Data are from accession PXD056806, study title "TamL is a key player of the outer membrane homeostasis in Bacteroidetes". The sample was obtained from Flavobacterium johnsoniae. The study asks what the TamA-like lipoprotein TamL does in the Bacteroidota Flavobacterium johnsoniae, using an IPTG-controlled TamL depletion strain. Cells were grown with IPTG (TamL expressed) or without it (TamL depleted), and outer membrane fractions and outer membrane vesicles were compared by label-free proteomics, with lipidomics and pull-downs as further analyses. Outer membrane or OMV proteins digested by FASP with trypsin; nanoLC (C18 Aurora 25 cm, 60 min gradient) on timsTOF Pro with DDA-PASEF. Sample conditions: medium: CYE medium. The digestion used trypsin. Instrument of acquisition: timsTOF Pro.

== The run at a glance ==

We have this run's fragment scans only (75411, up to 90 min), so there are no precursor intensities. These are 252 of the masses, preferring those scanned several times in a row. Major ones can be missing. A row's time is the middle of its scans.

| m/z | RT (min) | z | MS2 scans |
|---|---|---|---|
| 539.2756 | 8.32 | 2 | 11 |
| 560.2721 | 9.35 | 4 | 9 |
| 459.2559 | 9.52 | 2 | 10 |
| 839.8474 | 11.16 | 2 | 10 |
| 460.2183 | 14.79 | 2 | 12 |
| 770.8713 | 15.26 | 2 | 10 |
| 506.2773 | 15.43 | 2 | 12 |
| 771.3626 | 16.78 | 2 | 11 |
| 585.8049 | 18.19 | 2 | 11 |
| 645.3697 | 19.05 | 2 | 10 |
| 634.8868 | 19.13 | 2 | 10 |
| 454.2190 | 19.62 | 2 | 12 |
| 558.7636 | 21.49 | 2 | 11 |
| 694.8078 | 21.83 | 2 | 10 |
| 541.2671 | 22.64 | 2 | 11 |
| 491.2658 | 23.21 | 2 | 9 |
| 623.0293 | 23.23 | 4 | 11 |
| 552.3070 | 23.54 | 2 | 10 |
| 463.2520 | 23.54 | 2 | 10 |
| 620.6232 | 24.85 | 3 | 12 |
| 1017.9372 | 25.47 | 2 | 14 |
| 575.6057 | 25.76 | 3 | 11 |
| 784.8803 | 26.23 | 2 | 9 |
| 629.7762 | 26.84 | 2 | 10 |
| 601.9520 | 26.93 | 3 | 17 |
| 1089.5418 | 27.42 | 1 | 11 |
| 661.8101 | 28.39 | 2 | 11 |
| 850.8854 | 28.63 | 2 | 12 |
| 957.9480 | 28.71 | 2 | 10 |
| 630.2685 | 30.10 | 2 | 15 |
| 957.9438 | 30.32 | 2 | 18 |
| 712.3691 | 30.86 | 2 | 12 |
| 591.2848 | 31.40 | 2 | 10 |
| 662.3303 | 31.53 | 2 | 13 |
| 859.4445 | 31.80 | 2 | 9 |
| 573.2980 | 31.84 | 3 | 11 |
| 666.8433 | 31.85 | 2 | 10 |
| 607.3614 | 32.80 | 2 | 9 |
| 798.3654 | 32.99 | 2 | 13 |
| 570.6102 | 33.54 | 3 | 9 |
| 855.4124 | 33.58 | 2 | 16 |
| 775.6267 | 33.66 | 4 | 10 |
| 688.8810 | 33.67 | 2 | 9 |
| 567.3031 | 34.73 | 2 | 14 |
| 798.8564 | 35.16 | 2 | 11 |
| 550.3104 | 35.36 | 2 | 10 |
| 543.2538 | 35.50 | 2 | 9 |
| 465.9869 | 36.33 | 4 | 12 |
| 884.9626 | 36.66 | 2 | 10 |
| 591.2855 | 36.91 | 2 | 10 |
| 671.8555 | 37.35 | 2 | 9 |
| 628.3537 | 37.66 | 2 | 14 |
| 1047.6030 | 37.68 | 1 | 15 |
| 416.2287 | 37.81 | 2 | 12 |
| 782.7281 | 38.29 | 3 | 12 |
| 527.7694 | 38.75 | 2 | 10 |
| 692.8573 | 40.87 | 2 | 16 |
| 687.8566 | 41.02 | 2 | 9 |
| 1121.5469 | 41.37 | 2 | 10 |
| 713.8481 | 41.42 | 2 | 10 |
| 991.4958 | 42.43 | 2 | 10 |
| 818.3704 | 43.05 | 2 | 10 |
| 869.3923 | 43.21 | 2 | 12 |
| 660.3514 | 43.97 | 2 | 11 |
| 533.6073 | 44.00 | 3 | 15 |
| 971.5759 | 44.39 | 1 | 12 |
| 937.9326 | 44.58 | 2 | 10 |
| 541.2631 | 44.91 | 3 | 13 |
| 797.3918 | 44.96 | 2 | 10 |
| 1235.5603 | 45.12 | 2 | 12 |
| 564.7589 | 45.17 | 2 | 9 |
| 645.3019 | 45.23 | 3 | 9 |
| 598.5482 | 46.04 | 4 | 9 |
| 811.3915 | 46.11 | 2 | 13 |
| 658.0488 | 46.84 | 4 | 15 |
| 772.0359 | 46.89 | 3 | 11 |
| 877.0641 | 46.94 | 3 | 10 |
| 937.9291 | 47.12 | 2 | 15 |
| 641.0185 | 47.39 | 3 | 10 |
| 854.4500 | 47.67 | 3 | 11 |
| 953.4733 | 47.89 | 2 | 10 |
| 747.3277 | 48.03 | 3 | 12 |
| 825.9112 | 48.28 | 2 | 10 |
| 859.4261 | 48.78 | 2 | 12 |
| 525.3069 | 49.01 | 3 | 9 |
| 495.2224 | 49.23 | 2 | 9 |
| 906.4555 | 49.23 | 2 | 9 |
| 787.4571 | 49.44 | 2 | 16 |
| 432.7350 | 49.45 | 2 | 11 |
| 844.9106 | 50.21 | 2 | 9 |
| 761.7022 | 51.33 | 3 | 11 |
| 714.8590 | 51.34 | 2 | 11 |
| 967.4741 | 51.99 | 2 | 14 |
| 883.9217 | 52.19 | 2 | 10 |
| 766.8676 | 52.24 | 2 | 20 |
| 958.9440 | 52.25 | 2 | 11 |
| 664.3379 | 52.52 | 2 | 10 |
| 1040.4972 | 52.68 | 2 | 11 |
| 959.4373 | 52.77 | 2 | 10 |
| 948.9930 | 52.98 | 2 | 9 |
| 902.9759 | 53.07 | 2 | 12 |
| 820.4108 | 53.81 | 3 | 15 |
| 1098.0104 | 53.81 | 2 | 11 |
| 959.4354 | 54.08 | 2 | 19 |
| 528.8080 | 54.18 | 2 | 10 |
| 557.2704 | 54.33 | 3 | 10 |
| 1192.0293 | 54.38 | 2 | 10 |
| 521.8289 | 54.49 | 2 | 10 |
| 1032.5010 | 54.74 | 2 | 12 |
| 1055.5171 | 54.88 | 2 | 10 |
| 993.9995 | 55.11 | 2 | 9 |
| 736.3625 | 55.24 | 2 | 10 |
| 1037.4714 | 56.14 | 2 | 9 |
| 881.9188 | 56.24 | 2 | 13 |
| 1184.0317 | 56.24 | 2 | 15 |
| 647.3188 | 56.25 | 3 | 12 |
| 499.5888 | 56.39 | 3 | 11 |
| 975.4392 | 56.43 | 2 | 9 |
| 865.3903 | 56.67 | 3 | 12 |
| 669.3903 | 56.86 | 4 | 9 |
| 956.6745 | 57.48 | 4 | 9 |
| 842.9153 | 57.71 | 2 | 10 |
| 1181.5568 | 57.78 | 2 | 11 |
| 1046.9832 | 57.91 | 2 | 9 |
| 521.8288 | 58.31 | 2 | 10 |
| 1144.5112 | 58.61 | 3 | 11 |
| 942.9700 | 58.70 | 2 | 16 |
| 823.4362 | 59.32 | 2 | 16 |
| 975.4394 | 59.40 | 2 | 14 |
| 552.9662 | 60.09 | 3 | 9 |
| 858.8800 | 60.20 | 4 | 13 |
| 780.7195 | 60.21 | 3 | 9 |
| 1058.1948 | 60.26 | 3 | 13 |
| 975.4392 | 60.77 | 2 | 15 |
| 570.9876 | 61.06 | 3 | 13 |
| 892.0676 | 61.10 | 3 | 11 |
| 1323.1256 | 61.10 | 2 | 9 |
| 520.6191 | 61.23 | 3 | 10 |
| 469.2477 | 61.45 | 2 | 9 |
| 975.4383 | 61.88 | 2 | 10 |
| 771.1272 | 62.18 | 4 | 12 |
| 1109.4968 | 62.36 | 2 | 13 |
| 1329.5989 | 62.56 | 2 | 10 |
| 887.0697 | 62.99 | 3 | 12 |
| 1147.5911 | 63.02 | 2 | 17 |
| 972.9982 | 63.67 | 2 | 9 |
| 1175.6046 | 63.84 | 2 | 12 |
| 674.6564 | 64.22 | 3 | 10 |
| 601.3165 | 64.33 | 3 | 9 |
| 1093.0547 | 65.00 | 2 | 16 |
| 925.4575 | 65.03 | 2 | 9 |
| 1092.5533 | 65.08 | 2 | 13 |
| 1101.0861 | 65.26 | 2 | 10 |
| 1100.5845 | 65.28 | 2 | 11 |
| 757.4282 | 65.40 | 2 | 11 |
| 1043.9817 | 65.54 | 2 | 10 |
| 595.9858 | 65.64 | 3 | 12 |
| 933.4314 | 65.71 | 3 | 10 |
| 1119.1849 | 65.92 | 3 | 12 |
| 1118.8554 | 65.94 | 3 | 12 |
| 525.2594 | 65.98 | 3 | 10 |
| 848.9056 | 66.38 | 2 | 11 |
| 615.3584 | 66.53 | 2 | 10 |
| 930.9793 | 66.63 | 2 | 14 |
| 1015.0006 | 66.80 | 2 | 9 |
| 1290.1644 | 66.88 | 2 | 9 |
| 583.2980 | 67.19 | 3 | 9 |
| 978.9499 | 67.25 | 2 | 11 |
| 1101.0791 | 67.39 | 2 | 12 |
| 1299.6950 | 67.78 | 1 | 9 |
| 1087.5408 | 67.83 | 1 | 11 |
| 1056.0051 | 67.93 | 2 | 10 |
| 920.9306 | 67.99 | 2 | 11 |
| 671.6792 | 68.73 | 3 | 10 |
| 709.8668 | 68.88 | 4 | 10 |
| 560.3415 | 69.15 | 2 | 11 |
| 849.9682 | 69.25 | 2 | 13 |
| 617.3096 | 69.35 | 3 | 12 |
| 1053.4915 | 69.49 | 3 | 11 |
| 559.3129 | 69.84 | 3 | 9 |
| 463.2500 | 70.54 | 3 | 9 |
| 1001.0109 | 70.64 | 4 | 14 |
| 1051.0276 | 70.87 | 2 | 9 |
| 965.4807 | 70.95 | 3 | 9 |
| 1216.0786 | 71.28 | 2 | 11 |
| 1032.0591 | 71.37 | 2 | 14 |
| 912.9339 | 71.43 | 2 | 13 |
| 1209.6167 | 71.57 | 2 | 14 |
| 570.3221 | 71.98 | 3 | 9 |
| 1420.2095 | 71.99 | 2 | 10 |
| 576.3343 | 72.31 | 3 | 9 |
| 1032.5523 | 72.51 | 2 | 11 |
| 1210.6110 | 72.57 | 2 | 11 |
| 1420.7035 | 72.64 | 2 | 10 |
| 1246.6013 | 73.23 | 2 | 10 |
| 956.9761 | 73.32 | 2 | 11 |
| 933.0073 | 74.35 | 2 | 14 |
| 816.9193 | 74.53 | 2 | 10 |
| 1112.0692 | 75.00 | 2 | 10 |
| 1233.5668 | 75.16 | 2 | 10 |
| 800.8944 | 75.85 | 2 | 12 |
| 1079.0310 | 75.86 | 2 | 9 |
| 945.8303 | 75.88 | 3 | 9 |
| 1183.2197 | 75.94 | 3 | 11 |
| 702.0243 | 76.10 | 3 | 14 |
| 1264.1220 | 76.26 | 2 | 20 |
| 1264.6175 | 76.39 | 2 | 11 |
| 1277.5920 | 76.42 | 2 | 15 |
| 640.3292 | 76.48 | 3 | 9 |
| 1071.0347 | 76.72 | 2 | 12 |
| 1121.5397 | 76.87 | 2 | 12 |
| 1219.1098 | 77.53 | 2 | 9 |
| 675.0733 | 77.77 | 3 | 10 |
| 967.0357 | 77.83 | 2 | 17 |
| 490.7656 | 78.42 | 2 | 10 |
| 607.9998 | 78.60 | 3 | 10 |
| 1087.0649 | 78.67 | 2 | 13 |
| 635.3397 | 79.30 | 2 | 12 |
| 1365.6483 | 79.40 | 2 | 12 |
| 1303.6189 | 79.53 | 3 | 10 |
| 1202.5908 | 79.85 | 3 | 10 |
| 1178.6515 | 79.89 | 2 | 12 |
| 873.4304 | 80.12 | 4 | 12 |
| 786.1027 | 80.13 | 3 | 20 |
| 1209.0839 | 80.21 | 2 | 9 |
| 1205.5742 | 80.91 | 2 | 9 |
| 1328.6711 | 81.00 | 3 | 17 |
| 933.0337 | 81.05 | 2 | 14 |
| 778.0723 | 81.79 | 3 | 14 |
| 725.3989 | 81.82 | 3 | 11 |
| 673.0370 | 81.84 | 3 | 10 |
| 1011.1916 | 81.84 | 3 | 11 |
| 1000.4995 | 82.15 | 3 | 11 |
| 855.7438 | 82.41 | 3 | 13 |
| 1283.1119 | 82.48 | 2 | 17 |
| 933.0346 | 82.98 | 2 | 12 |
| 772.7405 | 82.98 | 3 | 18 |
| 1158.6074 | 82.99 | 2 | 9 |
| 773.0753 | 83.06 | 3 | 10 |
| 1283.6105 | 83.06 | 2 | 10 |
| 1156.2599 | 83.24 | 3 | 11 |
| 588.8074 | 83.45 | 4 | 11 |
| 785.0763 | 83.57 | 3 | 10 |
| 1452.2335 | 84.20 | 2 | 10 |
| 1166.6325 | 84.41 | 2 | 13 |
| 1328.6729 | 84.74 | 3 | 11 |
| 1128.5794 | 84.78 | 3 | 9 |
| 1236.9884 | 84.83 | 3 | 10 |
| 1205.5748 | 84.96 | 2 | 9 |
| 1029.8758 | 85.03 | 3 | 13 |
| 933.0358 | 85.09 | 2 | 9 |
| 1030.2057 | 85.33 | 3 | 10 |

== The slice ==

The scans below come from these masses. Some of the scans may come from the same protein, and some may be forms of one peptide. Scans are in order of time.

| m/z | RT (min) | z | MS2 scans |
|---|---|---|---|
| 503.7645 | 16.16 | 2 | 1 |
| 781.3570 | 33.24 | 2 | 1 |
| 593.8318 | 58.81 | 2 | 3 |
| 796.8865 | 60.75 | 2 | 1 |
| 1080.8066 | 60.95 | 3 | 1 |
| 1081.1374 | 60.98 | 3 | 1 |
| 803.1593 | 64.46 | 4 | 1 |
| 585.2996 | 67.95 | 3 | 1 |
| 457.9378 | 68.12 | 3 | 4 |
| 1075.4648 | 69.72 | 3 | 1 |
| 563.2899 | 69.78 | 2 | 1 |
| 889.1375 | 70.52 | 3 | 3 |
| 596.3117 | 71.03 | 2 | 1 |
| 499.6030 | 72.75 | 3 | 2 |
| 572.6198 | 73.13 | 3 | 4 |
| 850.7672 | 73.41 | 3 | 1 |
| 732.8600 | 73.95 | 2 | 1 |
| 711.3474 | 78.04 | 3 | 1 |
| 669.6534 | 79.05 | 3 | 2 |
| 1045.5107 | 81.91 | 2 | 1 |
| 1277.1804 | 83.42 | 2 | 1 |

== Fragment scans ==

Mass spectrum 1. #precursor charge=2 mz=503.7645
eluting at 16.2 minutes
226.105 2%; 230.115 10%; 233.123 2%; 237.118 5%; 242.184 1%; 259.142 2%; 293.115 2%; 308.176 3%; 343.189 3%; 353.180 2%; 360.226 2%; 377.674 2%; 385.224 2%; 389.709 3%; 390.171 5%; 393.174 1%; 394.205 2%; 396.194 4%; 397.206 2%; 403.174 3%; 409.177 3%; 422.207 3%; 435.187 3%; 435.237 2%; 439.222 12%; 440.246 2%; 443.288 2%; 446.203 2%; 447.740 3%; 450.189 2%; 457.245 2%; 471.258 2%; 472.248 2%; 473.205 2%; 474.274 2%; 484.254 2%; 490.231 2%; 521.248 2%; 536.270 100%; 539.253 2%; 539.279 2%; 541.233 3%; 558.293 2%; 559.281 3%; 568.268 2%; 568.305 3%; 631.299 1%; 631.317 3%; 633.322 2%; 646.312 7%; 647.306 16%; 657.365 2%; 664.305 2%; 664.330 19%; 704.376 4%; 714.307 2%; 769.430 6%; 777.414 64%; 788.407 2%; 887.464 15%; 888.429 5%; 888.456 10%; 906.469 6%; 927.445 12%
Fragment assignments:
| m/z | ion |
|---|---|
| 439.222 | y3 |
| 536.270 | y4 |
| 664.330 | y5 |
| 777.414 | y6 |
| 230.115 | b2 |
| 471.258 | b4 |
| 568.305 | b5 |
| 646.312 | y5-H2O |
| 647.306 | y5-NH3 |
| 887.464 | y7-H2O |
| 888.456 | y7-NH3 |
| 293.115 | int. YE |
First choice: TQLQPYEK, very strong
Source protein: WGR domain protein (Fjoh_4733, A5FAP3)

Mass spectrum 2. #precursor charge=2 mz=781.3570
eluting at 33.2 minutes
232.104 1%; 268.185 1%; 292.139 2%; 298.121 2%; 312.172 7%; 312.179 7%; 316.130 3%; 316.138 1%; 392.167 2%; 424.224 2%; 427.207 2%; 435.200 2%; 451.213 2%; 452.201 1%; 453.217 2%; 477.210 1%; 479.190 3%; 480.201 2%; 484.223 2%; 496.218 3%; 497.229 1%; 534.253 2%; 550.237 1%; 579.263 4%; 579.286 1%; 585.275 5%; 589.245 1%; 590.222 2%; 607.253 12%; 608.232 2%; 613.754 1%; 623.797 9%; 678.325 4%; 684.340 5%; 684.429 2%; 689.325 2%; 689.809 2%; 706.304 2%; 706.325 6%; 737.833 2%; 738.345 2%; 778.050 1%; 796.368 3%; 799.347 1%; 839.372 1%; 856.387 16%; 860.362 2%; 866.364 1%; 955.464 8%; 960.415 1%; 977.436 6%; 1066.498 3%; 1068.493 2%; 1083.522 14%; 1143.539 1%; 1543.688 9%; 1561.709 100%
Fragment assignments:
| m/z | ion |
|---|---|
| 312.179 | y2 |
| 427.207 | y3 |
| 484.223 | y4 |
| 585.275 | y5 |
| 684.340 | y6 |
| 856.387 | y8 |
| 955.464 | y9 |
| 1083.522 | y10 |
| 623.797 | y11^2+ |
| 689.325 | y12^2+ |
| 737.833 | y13^2+ |
| 316.130 | b3 |
| 479.190 | b4 |
| 607.253 | b5 |
| 706.325 | b6 |
| 977.436 | b9 |
| 839.372 | y8-NH3 |
| 1066.498 | y10-NH3 |
| 298.121 | b3-H2O |
| 589.245 | b5-H2O |
| 590.222 | b5-NH3 |
| 860.362 | b8-H2O |
| 960.415 | b9-NH3 |
| 579.263 | a5 |
| 678.325 | a6 |
| 1561.709 | precursor |
| 392.167 | int. PMY |
First choice: SPMYQVGDVTGDHR, very strong
Source protein: Phosphoribosylformylglycinamidine synthase (purL, A5FAQ1)

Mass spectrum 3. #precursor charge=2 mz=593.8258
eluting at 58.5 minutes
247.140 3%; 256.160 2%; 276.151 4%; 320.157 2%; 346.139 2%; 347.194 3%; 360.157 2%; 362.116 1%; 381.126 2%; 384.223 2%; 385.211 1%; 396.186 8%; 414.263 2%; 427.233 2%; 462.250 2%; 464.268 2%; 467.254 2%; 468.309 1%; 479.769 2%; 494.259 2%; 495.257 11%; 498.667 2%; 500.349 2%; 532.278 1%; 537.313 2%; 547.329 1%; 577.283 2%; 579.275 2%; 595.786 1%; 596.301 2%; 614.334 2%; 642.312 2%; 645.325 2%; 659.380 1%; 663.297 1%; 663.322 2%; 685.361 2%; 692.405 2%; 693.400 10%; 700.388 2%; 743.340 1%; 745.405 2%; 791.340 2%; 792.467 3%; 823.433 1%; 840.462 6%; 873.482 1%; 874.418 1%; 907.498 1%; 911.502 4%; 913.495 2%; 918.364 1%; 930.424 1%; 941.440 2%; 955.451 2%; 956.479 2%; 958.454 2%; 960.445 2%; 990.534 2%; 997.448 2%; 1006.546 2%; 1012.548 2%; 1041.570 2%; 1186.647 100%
Fragment assignments:
| m/z | ion |
|---|---|
| 276.151 | y2 |
| 347.194 | y3 |
| 494.259 | y4 |
| 692.405 | y6 |
| 396.186 | b4 |
| 495.257 | b5 |
| 693.400 | b7 |
| 840.462 | b8 |
| 911.502 | b9 |
| 1041.570 | y10-NH3 |
| 823.433 | b8-NH3 |
| 1186.647 | precursor |
First choice: QAVD[-18.0106]VVVFAEK, strong
Source protein: WGR domain protein (Fjoh_4733, A5FAP3)

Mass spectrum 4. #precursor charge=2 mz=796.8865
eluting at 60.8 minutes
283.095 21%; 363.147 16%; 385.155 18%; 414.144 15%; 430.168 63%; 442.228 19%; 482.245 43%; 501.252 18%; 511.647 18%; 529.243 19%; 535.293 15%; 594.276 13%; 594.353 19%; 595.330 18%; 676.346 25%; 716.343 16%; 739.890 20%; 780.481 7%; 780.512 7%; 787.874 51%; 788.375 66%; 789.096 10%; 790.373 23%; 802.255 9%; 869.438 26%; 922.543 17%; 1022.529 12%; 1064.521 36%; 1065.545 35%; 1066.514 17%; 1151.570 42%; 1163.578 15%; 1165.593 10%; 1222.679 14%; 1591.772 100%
Fragment assignments:
| m/z | ion |
|---|---|
| 482.245 | y7^2+ |
| 1064.521 | y8 |
| 1163.578 | y9 |
| 430.168 | b3 |
| 529.243 | b4 |
| 787.874 | precursor-H2O^2+ |
| 788.375 | precursor-NH3^2+ |
First choice: QDWVTFNYHNLR, strong
Source protein: WGR domain protein (Fjoh_4733, A5FAP3)

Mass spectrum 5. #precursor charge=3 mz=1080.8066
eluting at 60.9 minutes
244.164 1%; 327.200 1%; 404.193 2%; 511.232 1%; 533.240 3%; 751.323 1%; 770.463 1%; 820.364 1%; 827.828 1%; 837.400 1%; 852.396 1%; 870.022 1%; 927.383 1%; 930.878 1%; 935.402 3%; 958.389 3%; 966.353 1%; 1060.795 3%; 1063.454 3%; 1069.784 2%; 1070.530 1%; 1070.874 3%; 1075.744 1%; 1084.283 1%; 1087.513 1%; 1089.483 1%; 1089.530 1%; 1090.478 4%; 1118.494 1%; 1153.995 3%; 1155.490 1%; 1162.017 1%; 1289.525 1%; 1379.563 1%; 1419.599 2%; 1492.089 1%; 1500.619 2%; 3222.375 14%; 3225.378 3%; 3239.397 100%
Fragment assignments:
| m/z | ion |
|---|---|
| 244.164 | y2 |
| 404.193 | y3 |
| 533.240 | y4 |
| 935.402 | y7 |
| 1063.454 | y9 |
| 327.200 | b3 |
| 1089.483 | b19^2+ |
| 1289.525 | b23-NH3^2+ |
First choice: VLNMVHQM[+15.9949]DLEGFGNC[+57.0215]TNTGAC[+57.0215]EIEC[+57.0215]PK, very weak / VLNM[+15.9949]VHQMDLEGFGNC[+57.0215]TNTGAC[+57.0215]EIEC[+57.0215]PK, very weak
The doubt is over which residue is modified.
Source protein: Succinate dehydrogenase / fumarate reductase iron-sulfur subunit (SAMN05444388_109144, A0A1M6NXJ4), if the peptide is right

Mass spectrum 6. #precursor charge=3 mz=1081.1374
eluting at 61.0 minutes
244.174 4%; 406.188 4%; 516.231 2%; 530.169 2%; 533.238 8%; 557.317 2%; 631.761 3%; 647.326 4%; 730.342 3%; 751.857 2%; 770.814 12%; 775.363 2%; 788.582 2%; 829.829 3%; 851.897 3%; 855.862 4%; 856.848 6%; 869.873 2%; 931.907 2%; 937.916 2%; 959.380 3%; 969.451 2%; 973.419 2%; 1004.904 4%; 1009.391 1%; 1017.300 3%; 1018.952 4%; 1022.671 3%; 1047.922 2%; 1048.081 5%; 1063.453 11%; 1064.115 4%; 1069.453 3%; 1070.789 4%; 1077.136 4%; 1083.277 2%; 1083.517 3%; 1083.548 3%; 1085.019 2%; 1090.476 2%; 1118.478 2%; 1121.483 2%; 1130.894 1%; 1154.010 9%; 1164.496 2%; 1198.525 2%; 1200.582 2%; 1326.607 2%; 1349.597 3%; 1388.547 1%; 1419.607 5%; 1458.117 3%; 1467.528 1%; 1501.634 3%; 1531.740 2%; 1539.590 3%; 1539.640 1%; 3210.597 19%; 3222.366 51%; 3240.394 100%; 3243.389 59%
Fragment assignments:
| m/z | ion |
|---|---|
| 533.238 | y4 |
| 775.363 | y6 |
| 1063.453 | y9 |
| 1164.496 | y10 |
| 1539.640 | y13 |
| 1458.117 | y25^2+ |
| 557.317 | b5 |
| 969.451 | b8 |
| 1326.607 | b11 |
| 851.897 | b15^2+ |
| 931.907 | b16^2+ |
| 1118.478 | b20^2+ |
| 1154.010 | b21^2+ |
| 1419.607 | b25^2+ |
| 973.419 | b17-H2O^2+ |
First choice: VLNMVHQM[+15.9949]DLEGFGN[+0.9840]C[+57.0215]TNTGAC[+57.0215]EIEC[+57.0215]PK, weak / VLNMVHQM[+15.9949]DLEGFGNC[+57.0215]TNTGAC[+57.0215]EIEC[+57.0215]PK isolated at M+1, very weak / VLNMVHQ[+0.9840]M[+15.9949]DLEGFGNC[+57.0215]TNTGAC[+57.0215]EIEC[+57.0215]PK, very weak / VLNM[+15.9949]VHQMDLEGFGN[+0.9840]C[+57.0215]TNTGAC[+57.0215]EIEC[+57.0215]PK, very weak
Source protein: Succinate dehydrogenase / fumarate reductase iron-sulfur subunit (SAMN05444388_109144, A0A1M6NXJ4), if the peptide is right

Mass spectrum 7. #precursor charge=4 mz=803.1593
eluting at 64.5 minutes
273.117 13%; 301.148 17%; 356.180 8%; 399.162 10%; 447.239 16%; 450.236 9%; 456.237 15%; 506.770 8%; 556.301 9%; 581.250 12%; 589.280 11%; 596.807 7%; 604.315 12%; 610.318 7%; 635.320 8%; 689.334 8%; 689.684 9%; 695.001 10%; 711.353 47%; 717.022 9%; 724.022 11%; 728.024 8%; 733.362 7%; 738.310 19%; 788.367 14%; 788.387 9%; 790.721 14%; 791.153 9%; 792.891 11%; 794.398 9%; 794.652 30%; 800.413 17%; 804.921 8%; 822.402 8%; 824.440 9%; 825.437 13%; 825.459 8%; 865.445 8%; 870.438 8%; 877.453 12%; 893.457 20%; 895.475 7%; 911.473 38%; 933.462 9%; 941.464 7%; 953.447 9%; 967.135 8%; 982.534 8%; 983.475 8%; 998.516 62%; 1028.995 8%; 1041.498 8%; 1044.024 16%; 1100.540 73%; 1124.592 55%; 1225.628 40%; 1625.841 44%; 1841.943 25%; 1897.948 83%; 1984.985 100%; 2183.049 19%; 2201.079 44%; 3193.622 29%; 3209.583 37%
Fragment assignments:
| m/z | ion |
|---|---|
| 788.387 | y7 |
| 998.516 | y9 |
| 556.301 | y10^2+ |
| 1625.841 | y15 |
| 1897.948 | y18 |
| 1984.985 | y19 |
| 1100.540 | y21^2+ |
| 711.353 | b7 |
| 356.180 | b7^2+ |
| 824.440 | b8 |
| 911.473 | b9 |
| 456.237 | b9^2+ |
| 1124.592 | b11 |
| 1225.628 | b12 |
| 792.891 | b16^2+ |
| 273.117 | y5-H2O^2+ |
| 804.921 | y15-NH3^2+ |
| 2183.049 | y21-NH3 |
| 893.457 | b9-H2O |
| 447.239 | b9-H2O^2+ |
| 604.315 | b12-H2O^2+ |
| 733.362 | b15-H2O^2+ |
| 933.462 | b19-H2O^2+ |
| 1041.498 | b21-NH3^2+ |
| 301.148 | int. SVN |
First choice: IQHAGGFISVNTSGNTIDANTIPIPKDDADK, strong
Source protein: Succinate dehydrogenase / fumarate reductase iron-sulfur subunit (SAMN05444388_109144, A0A1M6NXJ4)

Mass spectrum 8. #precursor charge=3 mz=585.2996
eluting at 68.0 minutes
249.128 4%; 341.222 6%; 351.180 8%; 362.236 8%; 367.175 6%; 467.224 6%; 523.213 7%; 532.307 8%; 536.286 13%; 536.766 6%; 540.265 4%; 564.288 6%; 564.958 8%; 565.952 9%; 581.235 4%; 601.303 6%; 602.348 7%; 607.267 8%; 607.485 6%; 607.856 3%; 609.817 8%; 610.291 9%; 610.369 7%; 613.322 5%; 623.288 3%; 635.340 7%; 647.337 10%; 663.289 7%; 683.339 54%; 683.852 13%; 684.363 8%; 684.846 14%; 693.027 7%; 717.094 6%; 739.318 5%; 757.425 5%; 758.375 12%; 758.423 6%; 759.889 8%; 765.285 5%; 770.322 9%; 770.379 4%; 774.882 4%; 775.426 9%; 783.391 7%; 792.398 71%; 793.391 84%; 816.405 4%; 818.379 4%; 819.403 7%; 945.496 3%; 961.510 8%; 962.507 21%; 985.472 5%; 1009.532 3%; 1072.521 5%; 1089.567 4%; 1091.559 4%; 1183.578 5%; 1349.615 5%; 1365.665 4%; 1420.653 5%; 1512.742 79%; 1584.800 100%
Fragment assignments:
| m/z | ion |
|---|---|
| 532.307 | y5 |
| 647.337 | y6 |
| 775.426 | y7 |
| 961.510 | y8 |
| 1089.567 | y9 |
| 609.817 | y10^2+ |
| 1365.665 | y11 |
| 683.339 | y11^2+ |
| 1512.742 | y12 |
| 792.398 | y13^2+ |
| 536.286 | b5 |
| 793.391 | b7 |
| 757.425 | y7-H2O |
| 1072.521 | y9-NH3 |
| 536.766 | y9-NH3^2+ |
| 601.303 | y10-NH3^2+ |
| 783.391 | y13-H2O^2+ |
First choice: AVAFFEQWKDNSALK, very strong
Source protein: WGR domain protein (Fjoh_4733, A5FAP3)

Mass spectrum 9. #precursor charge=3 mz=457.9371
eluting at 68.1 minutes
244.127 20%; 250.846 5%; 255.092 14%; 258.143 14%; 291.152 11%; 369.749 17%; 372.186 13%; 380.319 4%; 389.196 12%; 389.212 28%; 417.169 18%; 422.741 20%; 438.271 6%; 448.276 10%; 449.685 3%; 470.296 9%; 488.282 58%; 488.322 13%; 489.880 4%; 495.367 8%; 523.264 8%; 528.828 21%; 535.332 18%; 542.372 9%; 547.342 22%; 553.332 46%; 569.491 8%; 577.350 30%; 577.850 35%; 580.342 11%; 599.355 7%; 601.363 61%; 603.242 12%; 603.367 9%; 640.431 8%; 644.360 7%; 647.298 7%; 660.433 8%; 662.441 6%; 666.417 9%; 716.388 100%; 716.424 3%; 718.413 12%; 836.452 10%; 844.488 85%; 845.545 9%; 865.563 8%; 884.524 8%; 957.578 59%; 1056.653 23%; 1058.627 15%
Fragment assignments:
| m/z | ion |
|---|---|
| 389.212 | y3 |
| 488.282 | y4 |
| 601.363 | y5 |
| 716.388 | y6 |
| 844.488 | y7 |
| 422.741 | y7^2+ |
| 957.578 | y8 |
| 1056.653 | y9 |
| 528.828 | y9^2+ |
| 577.350 | y10^2+ |
| 884.524 | b8 |
| 599.355 | b11^2+ |
| 372.186 | y3-NH3 |
| 244.127 | int. KD |
| 470.296 | int. IKDL |
| 553.332 | int. PVIKD |
| 666.417 | int. PVIKDL |
| 577.850 | y10^2+ iso1 |
First choice: AFPVIKDLVVDR, very strong
Source protein: Succinate dehydrogenase / fumarate reductase iron-sulfur subunit (SAMN05444388_109144, A0A1M6NXJ4)

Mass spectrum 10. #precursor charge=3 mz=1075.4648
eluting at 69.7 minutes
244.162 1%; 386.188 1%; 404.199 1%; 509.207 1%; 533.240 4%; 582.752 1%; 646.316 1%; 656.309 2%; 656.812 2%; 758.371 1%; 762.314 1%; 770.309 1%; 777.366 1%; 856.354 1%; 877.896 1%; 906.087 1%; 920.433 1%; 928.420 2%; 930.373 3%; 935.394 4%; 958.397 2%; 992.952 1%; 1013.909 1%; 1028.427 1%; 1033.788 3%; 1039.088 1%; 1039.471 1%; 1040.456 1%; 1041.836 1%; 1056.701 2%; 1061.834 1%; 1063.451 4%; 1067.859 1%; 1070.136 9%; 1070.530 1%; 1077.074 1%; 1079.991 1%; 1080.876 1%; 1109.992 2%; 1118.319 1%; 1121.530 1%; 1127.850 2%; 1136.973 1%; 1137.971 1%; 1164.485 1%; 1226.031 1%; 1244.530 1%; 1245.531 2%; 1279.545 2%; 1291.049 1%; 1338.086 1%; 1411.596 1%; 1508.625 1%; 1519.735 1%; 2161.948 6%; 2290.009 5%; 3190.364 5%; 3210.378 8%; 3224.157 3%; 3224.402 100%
Fragment assignments:
| m/z | ion |
|---|---|
| 244.162 | y2 |
| 404.199 | y3 |
| 533.240 | y4 |
| 646.316 | y5 |
| 935.394 | y7 |
| 1063.451 | y9 |
| 1164.485 | y10 |
| 582.752 | y10^2+ |
| 770.309 | y13^2+ |
| 2161.948 | b19 |
| 1109.992 | b20^2+ |
| 2290.009 | b21 |
| 386.188 | y3-H2O |
| 1013.909 | y18-NH3^2+ |
| 777.366 | b14-H2O^2+ |
| 1136.973 | b21-NH3^2+ |
| 1338.086 | b24-NH3^2+ |
| 3224.402 | precursor |
First choice: VLNMVHQMDLEGFGNC[+57.0215]TNTGAC[+57.0215]EIEC[+57.0215]PK, strong
Source protein: Succinate dehydrogenase / fumarate reductase iron-sulfur subunit (SAMN05444388_109144, A0A1M6NXJ4)

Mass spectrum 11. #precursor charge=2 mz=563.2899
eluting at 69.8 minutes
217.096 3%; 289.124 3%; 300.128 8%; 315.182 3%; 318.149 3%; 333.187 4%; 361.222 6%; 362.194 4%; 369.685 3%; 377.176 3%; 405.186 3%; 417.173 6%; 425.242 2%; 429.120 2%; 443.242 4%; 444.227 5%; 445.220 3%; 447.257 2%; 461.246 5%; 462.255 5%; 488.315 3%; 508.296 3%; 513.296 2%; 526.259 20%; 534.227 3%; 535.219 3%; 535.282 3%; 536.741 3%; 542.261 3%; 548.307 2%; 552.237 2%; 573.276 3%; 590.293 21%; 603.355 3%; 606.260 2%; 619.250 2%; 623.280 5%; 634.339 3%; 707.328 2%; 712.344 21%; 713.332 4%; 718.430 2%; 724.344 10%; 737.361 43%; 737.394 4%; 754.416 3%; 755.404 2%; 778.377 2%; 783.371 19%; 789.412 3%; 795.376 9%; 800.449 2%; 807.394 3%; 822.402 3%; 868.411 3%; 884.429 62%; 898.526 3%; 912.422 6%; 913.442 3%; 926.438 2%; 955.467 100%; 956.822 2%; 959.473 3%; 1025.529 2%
Against scan 8, the neutral mass is about 628.31 Da lighter. Shifted by that mass: that scan's y9 to 461.246 (y3 here), y11 to 737.361 (y5 here), y12 to 884.429 (y6 here).
Fragment assignments:
| m/z | ion |
|---|---|
| 461.246 | y3 |
| 590.293 | y4 |
| 737.361 | y5 |
| 884.429 | y6 |
| 955.467 | y7 |
| 315.182 | y2-H2O |
| 443.242 | y3-H2O |
| 444.227 | y3-NH3 |
First choice: AVAFFEQWK, very strong
Source protein: WGR domain protein (Fjoh_4733, A5FAP3)

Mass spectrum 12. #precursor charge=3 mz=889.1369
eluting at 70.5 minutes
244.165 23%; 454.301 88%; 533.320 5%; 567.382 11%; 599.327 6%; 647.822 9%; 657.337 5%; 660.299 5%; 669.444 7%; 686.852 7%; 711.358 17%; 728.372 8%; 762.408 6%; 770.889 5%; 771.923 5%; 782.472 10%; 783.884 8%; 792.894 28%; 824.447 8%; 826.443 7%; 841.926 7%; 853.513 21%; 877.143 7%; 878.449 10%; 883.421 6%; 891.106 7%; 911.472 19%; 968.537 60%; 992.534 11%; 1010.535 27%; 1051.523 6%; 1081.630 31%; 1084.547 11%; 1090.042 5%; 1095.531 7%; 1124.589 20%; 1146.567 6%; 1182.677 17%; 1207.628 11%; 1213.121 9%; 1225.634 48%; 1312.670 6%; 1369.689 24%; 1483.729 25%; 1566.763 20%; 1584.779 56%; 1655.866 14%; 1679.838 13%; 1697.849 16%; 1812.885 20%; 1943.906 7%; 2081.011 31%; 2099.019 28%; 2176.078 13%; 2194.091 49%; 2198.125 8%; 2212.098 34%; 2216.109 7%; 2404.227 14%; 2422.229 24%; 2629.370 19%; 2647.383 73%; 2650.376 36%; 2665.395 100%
Relative to scan 7, the neutral mass is about 544.22 Da lighter. Shared peaks include scan 7's b7, b8, b9, b11, b12 and b16^2+. Shifted by that mass: scan 7's y7 to 244.165 (y2 here), y9 to 454.301 (y4 here), y15 to 1081.630 (y10 here).
Fragment assignments:
| m/z | ion |
|---|---|
| 244.165 | y2 |
| 454.301 | y4 |
| 567.382 | y5 |
| 782.472 | y7 |
| 853.513 | y8 |
| 968.537 | y9 |
| 1081.630 | y10 |
| 1182.677 | y11 |
| 1655.866 | y16 |
| 711.358 | b7 |
| 824.447 | b8 |
| 911.472 | b9 |
| 1010.535 | b10 |
| 1124.589 | b11 |
| 1225.634 | b12 |
| 1312.670 | b13 |
| 1369.689 | b14 |
| 1483.729 | b15 |
| 1584.779 | b16 |
| 792.894 | b16^2+ |
| 1697.849 | b17 |
| 1812.885 | b18 |
| 2099.019 | b21 |
| 2212.098 | b22 |
| 2422.229 | b24 |
| 762.408 | y15-H2O^2+ |
| 2198.125 | y22-H2O |
| 992.534 | b10-H2O |
| 1207.628 | b12-H2O |
| 647.822 | b13-H2O^2+ |
| 1566.763 | b16-H2O |
| 783.884 | b16-H2O^2+ |
| 1679.838 | b17-H2O |
| 2081.011 | b21-H2O |
| 2194.091 | b22-H2O |
| 1146.567 | b23-NH3^2+ |
| 2404.227 | b24-H2O |
| 2665.395 | precursor |
First choice: IQHAGGFISVNTSGNTIDANTIPIPK, very strong
Source protein: Succinate dehydrogenase / fumarate reductase iron-sulfur subunit (SAMN05444388_109144, A0A1M6NXJ4)

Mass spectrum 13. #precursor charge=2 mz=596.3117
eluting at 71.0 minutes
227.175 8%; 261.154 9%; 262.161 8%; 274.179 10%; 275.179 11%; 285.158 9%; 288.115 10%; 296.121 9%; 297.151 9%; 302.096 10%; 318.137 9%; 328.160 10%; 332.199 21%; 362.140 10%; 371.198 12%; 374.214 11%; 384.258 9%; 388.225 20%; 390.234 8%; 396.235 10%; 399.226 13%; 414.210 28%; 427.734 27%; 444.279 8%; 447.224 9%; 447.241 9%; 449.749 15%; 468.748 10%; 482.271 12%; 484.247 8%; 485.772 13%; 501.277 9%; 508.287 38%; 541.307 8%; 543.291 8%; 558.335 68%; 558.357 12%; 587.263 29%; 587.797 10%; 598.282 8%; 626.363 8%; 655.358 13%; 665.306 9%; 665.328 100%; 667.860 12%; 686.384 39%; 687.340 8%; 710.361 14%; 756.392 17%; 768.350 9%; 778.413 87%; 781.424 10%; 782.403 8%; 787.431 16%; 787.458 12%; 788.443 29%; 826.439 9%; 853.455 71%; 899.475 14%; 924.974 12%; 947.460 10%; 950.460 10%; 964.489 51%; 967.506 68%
Fragment assignments:
| m/z | ion |
|---|---|
| 261.154 | y2 |
| 332.199 | y3 |
| 447.224 | y4 |
| 665.328 | y6 |
| 778.413 | y7 |
| 964.489 | y8 |
| 414.210 | b3 |
| 947.460 | y8-NH3 |
| 587.797 | precursor-NH3^2+ |
| 447.241 | int. WLF |
First choice: LNWLFADANK, very strong
Source protein: Phosphoribosylformylglycinamidine synthase (purL, A5FAQ1)

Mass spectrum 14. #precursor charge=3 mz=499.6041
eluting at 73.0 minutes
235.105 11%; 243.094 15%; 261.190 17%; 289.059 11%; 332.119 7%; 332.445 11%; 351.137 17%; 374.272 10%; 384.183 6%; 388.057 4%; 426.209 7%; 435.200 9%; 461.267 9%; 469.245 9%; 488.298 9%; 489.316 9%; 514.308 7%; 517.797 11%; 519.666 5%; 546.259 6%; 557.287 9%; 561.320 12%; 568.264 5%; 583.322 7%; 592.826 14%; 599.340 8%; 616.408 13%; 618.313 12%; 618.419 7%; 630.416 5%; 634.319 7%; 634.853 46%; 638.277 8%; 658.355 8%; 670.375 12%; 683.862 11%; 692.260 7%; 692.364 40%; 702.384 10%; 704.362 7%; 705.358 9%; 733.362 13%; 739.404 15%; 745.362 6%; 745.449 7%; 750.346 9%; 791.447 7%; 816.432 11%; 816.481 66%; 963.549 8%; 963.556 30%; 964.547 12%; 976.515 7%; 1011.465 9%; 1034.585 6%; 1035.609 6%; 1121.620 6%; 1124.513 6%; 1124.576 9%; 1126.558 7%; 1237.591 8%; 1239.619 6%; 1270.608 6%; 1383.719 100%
Fragment assignments:
| m/z | ion |
|---|---|
| 616.408 | y5 |
| 745.449 | y6 |
| 816.481 | y7 |
| 963.549 | y8 |
| 1034.585 | y9 |
| 517.797 | y9^2+ |
| 1121.620 | y10 |
| 561.320 | y10^2+ |
| 634.853 | y11^2+ |
| 1383.719 | y12 |
| 692.364 | y12^2+ |
| 1124.513 | b10 |
| 1237.591 | b11 |
| 683.862 | y12-NH3^2+ |
First choice: IDFSAFAEKDLLK, very strong
Source protein: Phosphoribosylformylglycinamidine synthase (purL, A5FAQ1)

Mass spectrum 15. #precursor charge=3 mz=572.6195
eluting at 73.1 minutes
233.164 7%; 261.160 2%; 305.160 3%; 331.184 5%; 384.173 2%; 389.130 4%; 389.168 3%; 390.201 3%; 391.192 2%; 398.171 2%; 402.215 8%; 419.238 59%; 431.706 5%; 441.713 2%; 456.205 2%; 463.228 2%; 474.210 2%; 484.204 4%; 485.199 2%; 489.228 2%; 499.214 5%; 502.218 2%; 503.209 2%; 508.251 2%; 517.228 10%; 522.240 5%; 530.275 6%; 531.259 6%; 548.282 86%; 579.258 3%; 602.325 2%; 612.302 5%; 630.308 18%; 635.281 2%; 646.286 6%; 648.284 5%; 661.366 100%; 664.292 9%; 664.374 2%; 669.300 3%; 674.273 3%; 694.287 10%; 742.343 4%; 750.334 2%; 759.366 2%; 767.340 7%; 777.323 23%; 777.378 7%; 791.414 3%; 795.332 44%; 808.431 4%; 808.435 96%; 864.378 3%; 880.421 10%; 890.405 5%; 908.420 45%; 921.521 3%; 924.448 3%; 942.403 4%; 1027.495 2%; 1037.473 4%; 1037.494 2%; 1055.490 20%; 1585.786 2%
Fragment assignments:
| m/z | ion |
|---|---|
| 419.238 | y3 |
| 548.282 | y4 |
| 661.366 | y5 |
| 331.184 | y5^2+ |
| 808.435 | y6 |
| 921.521 | y7 |
| 522.240 | b4 |
| 579.258 | b5 |
| 694.287 | b6 |
| 795.332 | b7 |
| 398.171 | b7^2+ |
| 908.420 | b8 |
| 1055.490 | b9 |
| 305.160 | y2-NH3 |
| 402.215 | y3-NH3 |
| 530.275 | y4-H2O |
| 531.259 | y4-NH3 |
| 791.414 | y6-NH3 |
| 777.323 | b7-H2O |
| 389.168 | b7-H2O^2+ |
| 890.405 | b8-H2O |
| 1037.473 | b9-H2O |
| 767.340 | a7 |
| 880.421 | a8 |
| 1027.495 | a9 |
| 233.164 | int. IF-CO |
| 261.160 | int. IF |
| 389.130 | int. DGDT |
| 390.201 | int. FIE |
First choice: MFKDGDTIFIEPFR, very strong
Source protein: Succinate dehydrogenase / fumarate reductase iron-sulfur subunit (SAMN05444388_109144, A0A1M6NXJ4)

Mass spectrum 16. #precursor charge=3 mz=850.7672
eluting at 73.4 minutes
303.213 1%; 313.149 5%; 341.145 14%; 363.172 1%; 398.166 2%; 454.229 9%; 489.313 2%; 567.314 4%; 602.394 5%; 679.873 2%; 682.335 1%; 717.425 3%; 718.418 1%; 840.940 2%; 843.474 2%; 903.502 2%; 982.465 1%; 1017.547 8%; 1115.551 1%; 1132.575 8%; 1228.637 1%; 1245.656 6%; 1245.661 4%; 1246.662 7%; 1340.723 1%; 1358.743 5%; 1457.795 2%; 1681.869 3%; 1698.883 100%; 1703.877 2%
Fragment assignments:
| m/z | ion |
|---|---|
| 843.474 | y7 |
First choice: IGMGGAAVSSADTGAFGSGIELNAIQR, weak / QDVLKYNISGWTAFNLKDFYK, very weak
More than one sequence is compatible with the scan.
Source protein: Phosphoribosylformylglycinamidine synthase (purL, A5FAQ1), if the peptide is right

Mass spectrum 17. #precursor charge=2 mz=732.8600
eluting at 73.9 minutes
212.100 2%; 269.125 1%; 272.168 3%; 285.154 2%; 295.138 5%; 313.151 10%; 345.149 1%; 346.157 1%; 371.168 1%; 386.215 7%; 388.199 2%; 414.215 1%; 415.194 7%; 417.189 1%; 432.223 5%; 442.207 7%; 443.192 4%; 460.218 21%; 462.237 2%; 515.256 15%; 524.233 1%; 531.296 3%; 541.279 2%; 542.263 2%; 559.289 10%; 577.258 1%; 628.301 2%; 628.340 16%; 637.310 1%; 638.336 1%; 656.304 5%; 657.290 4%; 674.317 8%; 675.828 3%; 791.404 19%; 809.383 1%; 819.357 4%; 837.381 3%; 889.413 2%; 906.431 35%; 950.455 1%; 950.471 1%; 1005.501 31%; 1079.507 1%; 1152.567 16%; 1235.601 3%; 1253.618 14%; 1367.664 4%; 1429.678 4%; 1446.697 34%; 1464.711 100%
Fragment assignments: no ion series assigned
First choice: unidentified

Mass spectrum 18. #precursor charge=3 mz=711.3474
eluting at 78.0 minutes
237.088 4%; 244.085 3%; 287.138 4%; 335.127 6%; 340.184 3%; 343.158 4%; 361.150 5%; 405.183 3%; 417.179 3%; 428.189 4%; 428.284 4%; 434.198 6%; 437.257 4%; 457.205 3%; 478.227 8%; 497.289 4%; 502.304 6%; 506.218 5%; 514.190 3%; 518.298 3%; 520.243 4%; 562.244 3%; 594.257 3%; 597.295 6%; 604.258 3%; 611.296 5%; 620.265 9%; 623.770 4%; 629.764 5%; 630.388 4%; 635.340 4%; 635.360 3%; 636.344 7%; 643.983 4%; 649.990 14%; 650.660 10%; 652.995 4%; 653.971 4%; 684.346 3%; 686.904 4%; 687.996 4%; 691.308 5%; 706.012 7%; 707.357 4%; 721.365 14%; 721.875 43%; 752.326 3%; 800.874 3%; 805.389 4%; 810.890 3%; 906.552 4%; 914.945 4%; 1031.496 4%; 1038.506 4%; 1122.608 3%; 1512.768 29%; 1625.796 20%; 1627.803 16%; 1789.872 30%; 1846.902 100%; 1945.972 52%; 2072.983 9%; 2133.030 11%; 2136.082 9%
Fragment assignments:
| m/z | ion |
|---|---|
| 502.304 | y4 |
| 630.388 | y5 |
| 906.552 | y7 |
| 497.289 | y8^2+ |
| 1122.608 | y9 |
| 635.340 | y10^2+ |
| 721.365 | y12^2+ |
| 1512.768 | y13 |
| 1789.872 | y15 |
| 1846.902 | y16 |
| 1945.972 | y17 |
| 343.158 | b4 |
| 506.218 | b5 |
| 620.265 | b6 |
| 691.308 | b7 |
| 684.346 | y11-NH3^2+ |
| 805.389 | y14-NH3^2+ |
| 914.945 | y16-H2O^2+ |
| 478.227 | a5 |
First choice: ADVGYNAGDFESYLKDVLR, very strong
Source protein: Phosphoribosylformylglycinamidine synthase (purL, A5FAQ1)

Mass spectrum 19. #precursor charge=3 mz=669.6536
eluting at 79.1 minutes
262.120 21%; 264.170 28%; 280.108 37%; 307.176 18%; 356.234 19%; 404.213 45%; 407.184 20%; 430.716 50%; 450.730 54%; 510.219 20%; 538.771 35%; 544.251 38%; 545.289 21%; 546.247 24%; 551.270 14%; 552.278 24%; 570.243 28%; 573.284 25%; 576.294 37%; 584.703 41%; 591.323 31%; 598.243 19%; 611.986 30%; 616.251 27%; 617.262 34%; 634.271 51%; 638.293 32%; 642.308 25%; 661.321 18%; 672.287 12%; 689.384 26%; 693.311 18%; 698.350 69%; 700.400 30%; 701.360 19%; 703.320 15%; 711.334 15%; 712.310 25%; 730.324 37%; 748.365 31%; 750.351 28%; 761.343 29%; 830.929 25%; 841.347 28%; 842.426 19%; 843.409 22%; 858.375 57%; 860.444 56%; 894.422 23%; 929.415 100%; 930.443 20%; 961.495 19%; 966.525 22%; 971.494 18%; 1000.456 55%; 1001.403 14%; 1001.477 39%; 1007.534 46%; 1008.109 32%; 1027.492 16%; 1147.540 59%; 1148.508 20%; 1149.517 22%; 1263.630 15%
Fragment assignments:
| m/z | ion |
|---|---|
| 404.213 | y3 |
| 698.350 | y5 |
| 858.375 | y6 |
| 929.415 | y7 |
| 1000.456 | y8 |
| 1147.540 | y9 |
| 634.271 | b6 |
| 860.444 | b8 |
| 841.347 | y6-NH3 |
| 616.251 | b6-H2O |
| 730.324 | b7-NH3 |
| 842.426 | b8-H2O |
| 843.409 | b8-NH3 |
First choice: SSETTQLLFAAC[+57.0215]FFQEK, strong
Source protein: WGR domain protein (Fjoh_4733, A5FAP3)

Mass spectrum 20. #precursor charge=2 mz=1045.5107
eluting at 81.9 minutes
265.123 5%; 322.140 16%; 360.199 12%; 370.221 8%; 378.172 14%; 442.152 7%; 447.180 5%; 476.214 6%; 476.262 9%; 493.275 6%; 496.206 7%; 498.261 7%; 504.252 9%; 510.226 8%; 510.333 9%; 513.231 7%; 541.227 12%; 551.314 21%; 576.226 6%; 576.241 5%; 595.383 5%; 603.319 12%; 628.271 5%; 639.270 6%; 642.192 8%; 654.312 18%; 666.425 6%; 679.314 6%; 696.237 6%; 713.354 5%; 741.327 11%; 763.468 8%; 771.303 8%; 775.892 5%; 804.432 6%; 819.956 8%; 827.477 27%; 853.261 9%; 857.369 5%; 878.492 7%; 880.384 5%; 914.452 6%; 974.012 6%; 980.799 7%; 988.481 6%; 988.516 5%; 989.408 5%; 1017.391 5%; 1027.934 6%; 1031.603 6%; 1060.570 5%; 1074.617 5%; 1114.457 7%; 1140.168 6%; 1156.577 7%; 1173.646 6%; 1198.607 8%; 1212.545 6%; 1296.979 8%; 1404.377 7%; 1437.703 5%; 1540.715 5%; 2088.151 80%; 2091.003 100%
Fragment assignments:
| m/z | ion |
|---|---|
| 551.314 | y5 |
| 763.468 | y7 |
| 878.492 | y8 |
| 1074.617 | y10 |
| 914.452 | y16^2+ |
| 378.172 | b3 |
| 541.227 | b4 |
| 654.312 | b5 |
| 1212.545 | b10 |
| 513.231 | a4 |
First choice: VYDYISDC[+57.0215]PVDIVASFVK, strong
Source protein: Hypothetical lipoprotein (Fjoh_2152, A5FHY2)

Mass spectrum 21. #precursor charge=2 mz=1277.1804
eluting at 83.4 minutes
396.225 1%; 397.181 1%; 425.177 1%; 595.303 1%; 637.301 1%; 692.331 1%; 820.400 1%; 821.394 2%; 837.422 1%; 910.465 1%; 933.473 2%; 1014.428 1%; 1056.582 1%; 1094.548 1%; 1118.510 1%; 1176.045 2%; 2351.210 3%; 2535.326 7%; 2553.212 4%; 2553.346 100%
Fragment assignments:
| m/z | ion |
|---|---|
| 595.303 | y5 |
| 910.465 | y8 |
| 1056.582 | y20^2+ |
| 837.422 | b8 |
| 425.177 | b4-NH3 |
| 692.331 | b7-NH3 |
| 820.400 | b8-NH3 |
| 933.473 | b9-NH3 |
| 2553.346 | precursor |
First choice: QQNAGPLQLPLNNVGVMALDYLGK, weak
Source protein: Phosphoribosylformylglycinamidine synthase (purL, A5FAQ1), if the peptide is right

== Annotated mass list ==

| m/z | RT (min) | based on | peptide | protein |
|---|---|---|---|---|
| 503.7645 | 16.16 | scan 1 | TQLQPYEK | WGR domain protein (A5FAP3) |
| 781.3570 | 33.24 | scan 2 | SPMYQVGDVTGDHR | purL |
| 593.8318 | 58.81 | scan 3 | QAVD[-18.0106]VVVFAEK | WGR domain protein (A5FAP3) |
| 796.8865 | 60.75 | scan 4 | QDWVTFNYHNLR | WGR domain protein (A5FAP3) |
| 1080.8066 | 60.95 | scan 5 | VLNMVHQM[+15.9949]DLEGFGNC[+57.0215]TNTGAC[+57.0215]EIEC[+57.0215]PK (only a guess) | Succinate dehydrogenase / fumarate reductase iron-sulfur subunit (A0A1M6NXJ4), if the peptide is right |
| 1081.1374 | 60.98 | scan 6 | VLNMVHQM[+15.9949]DLEGFGN[+0.9840]C[+57.0215]TNTGAC[+57.0215]EIEC[+57.0215]PK (only a guess) | Succinate dehydrogenase / fumarate reductase iron-sulfur subunit (A0A1M6NXJ4), if the peptide is right |
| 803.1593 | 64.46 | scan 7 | IQHAGGFISVNTSGNTIDANTIPIPKDDADK | Succinate dehydrogenase / fumarate reductase iron-sulfur subunit (A0A1M6NXJ4) |
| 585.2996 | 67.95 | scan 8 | AVAFFEQWKDNSALK | WGR domain protein (A5FAP3) |
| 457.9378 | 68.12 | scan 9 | AFPVIKDLVVDR | Succinate dehydrogenase / fumarate reductase iron-sulfur subunit (A0A1M6NXJ4) |
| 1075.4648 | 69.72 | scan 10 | VLNMVHQMDLEGFGNC[+57.0215]TNTGAC[+57.0215]EIEC[+57.0215]PK | Succinate dehydrogenase / fumarate reductase iron-sulfur subunit (A0A1M6NXJ4) |
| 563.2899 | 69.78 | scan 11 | AVAFFEQWK | WGR domain protein (A5FAP3) |
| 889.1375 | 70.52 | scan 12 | IQHAGGFISVNTSGNTIDANTIPIPK | Succinate dehydrogenase / fumarate reductase iron-sulfur subunit (A0A1M6NXJ4) |
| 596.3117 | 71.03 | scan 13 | LNWLFADANK | purL |
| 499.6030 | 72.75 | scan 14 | IDFSAFAEKDLLK | purL |
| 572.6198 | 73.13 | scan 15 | MFKDGDTIFIEPFR | Succinate dehydrogenase / fumarate reductase iron-sulfur subunit (A0A1M6NXJ4) |
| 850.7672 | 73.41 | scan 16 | IGMGGAAVSSADTGAFGSGIELNAIQR (uncertain) | purL, if the peptide is right |
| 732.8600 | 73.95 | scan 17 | unknown | - |
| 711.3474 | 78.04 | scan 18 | ADVGYNAGDFESYLKDVLR | purL |
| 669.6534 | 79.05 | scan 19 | SSETTQLLFAAC[+57.0215]FFQEK | WGR domain protein (A5FAP3) |
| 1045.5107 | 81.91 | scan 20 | VYDYISDC[+57.0215]PVDIVASFVK | Hypothetical lipoprotein (A5FHY2) |
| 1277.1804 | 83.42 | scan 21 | QQNAGPLQLPLNNVGVMALDYLGK (uncertain) | purL, if the peptide is right |

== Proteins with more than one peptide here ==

- Scans 1, 3, 4, 8, 11 and 19: 6 peptides of WGR domain protein (Fjoh_4733, A5FAP3). These scans cover residues 219-230, 569-576, 888-904, 922-932 and 1008-1022 of its 1030 residues.
- Scans 2, 13, 14 and 18: 4 peptides of Phosphoribosylformylglycinamidine synthase (purL, A5FAQ1). These scans cover residues 29-38, 518-531, 570-588 and 850-862 of its 1217 residues. Scans 16 and 21 may belong here too.
- Scans 7, 9, 10, 12 and 15: 5 peptides of Succinate dehydrogenase / fumarate reductase iron-sulfur subunit (SAMN05444388_109144, A0A1M6NXJ4). These scans cover residues 90-103, 106-117, 123-153 and 200-227 of its 248 residues. Scans 5 and 6 may belong here too.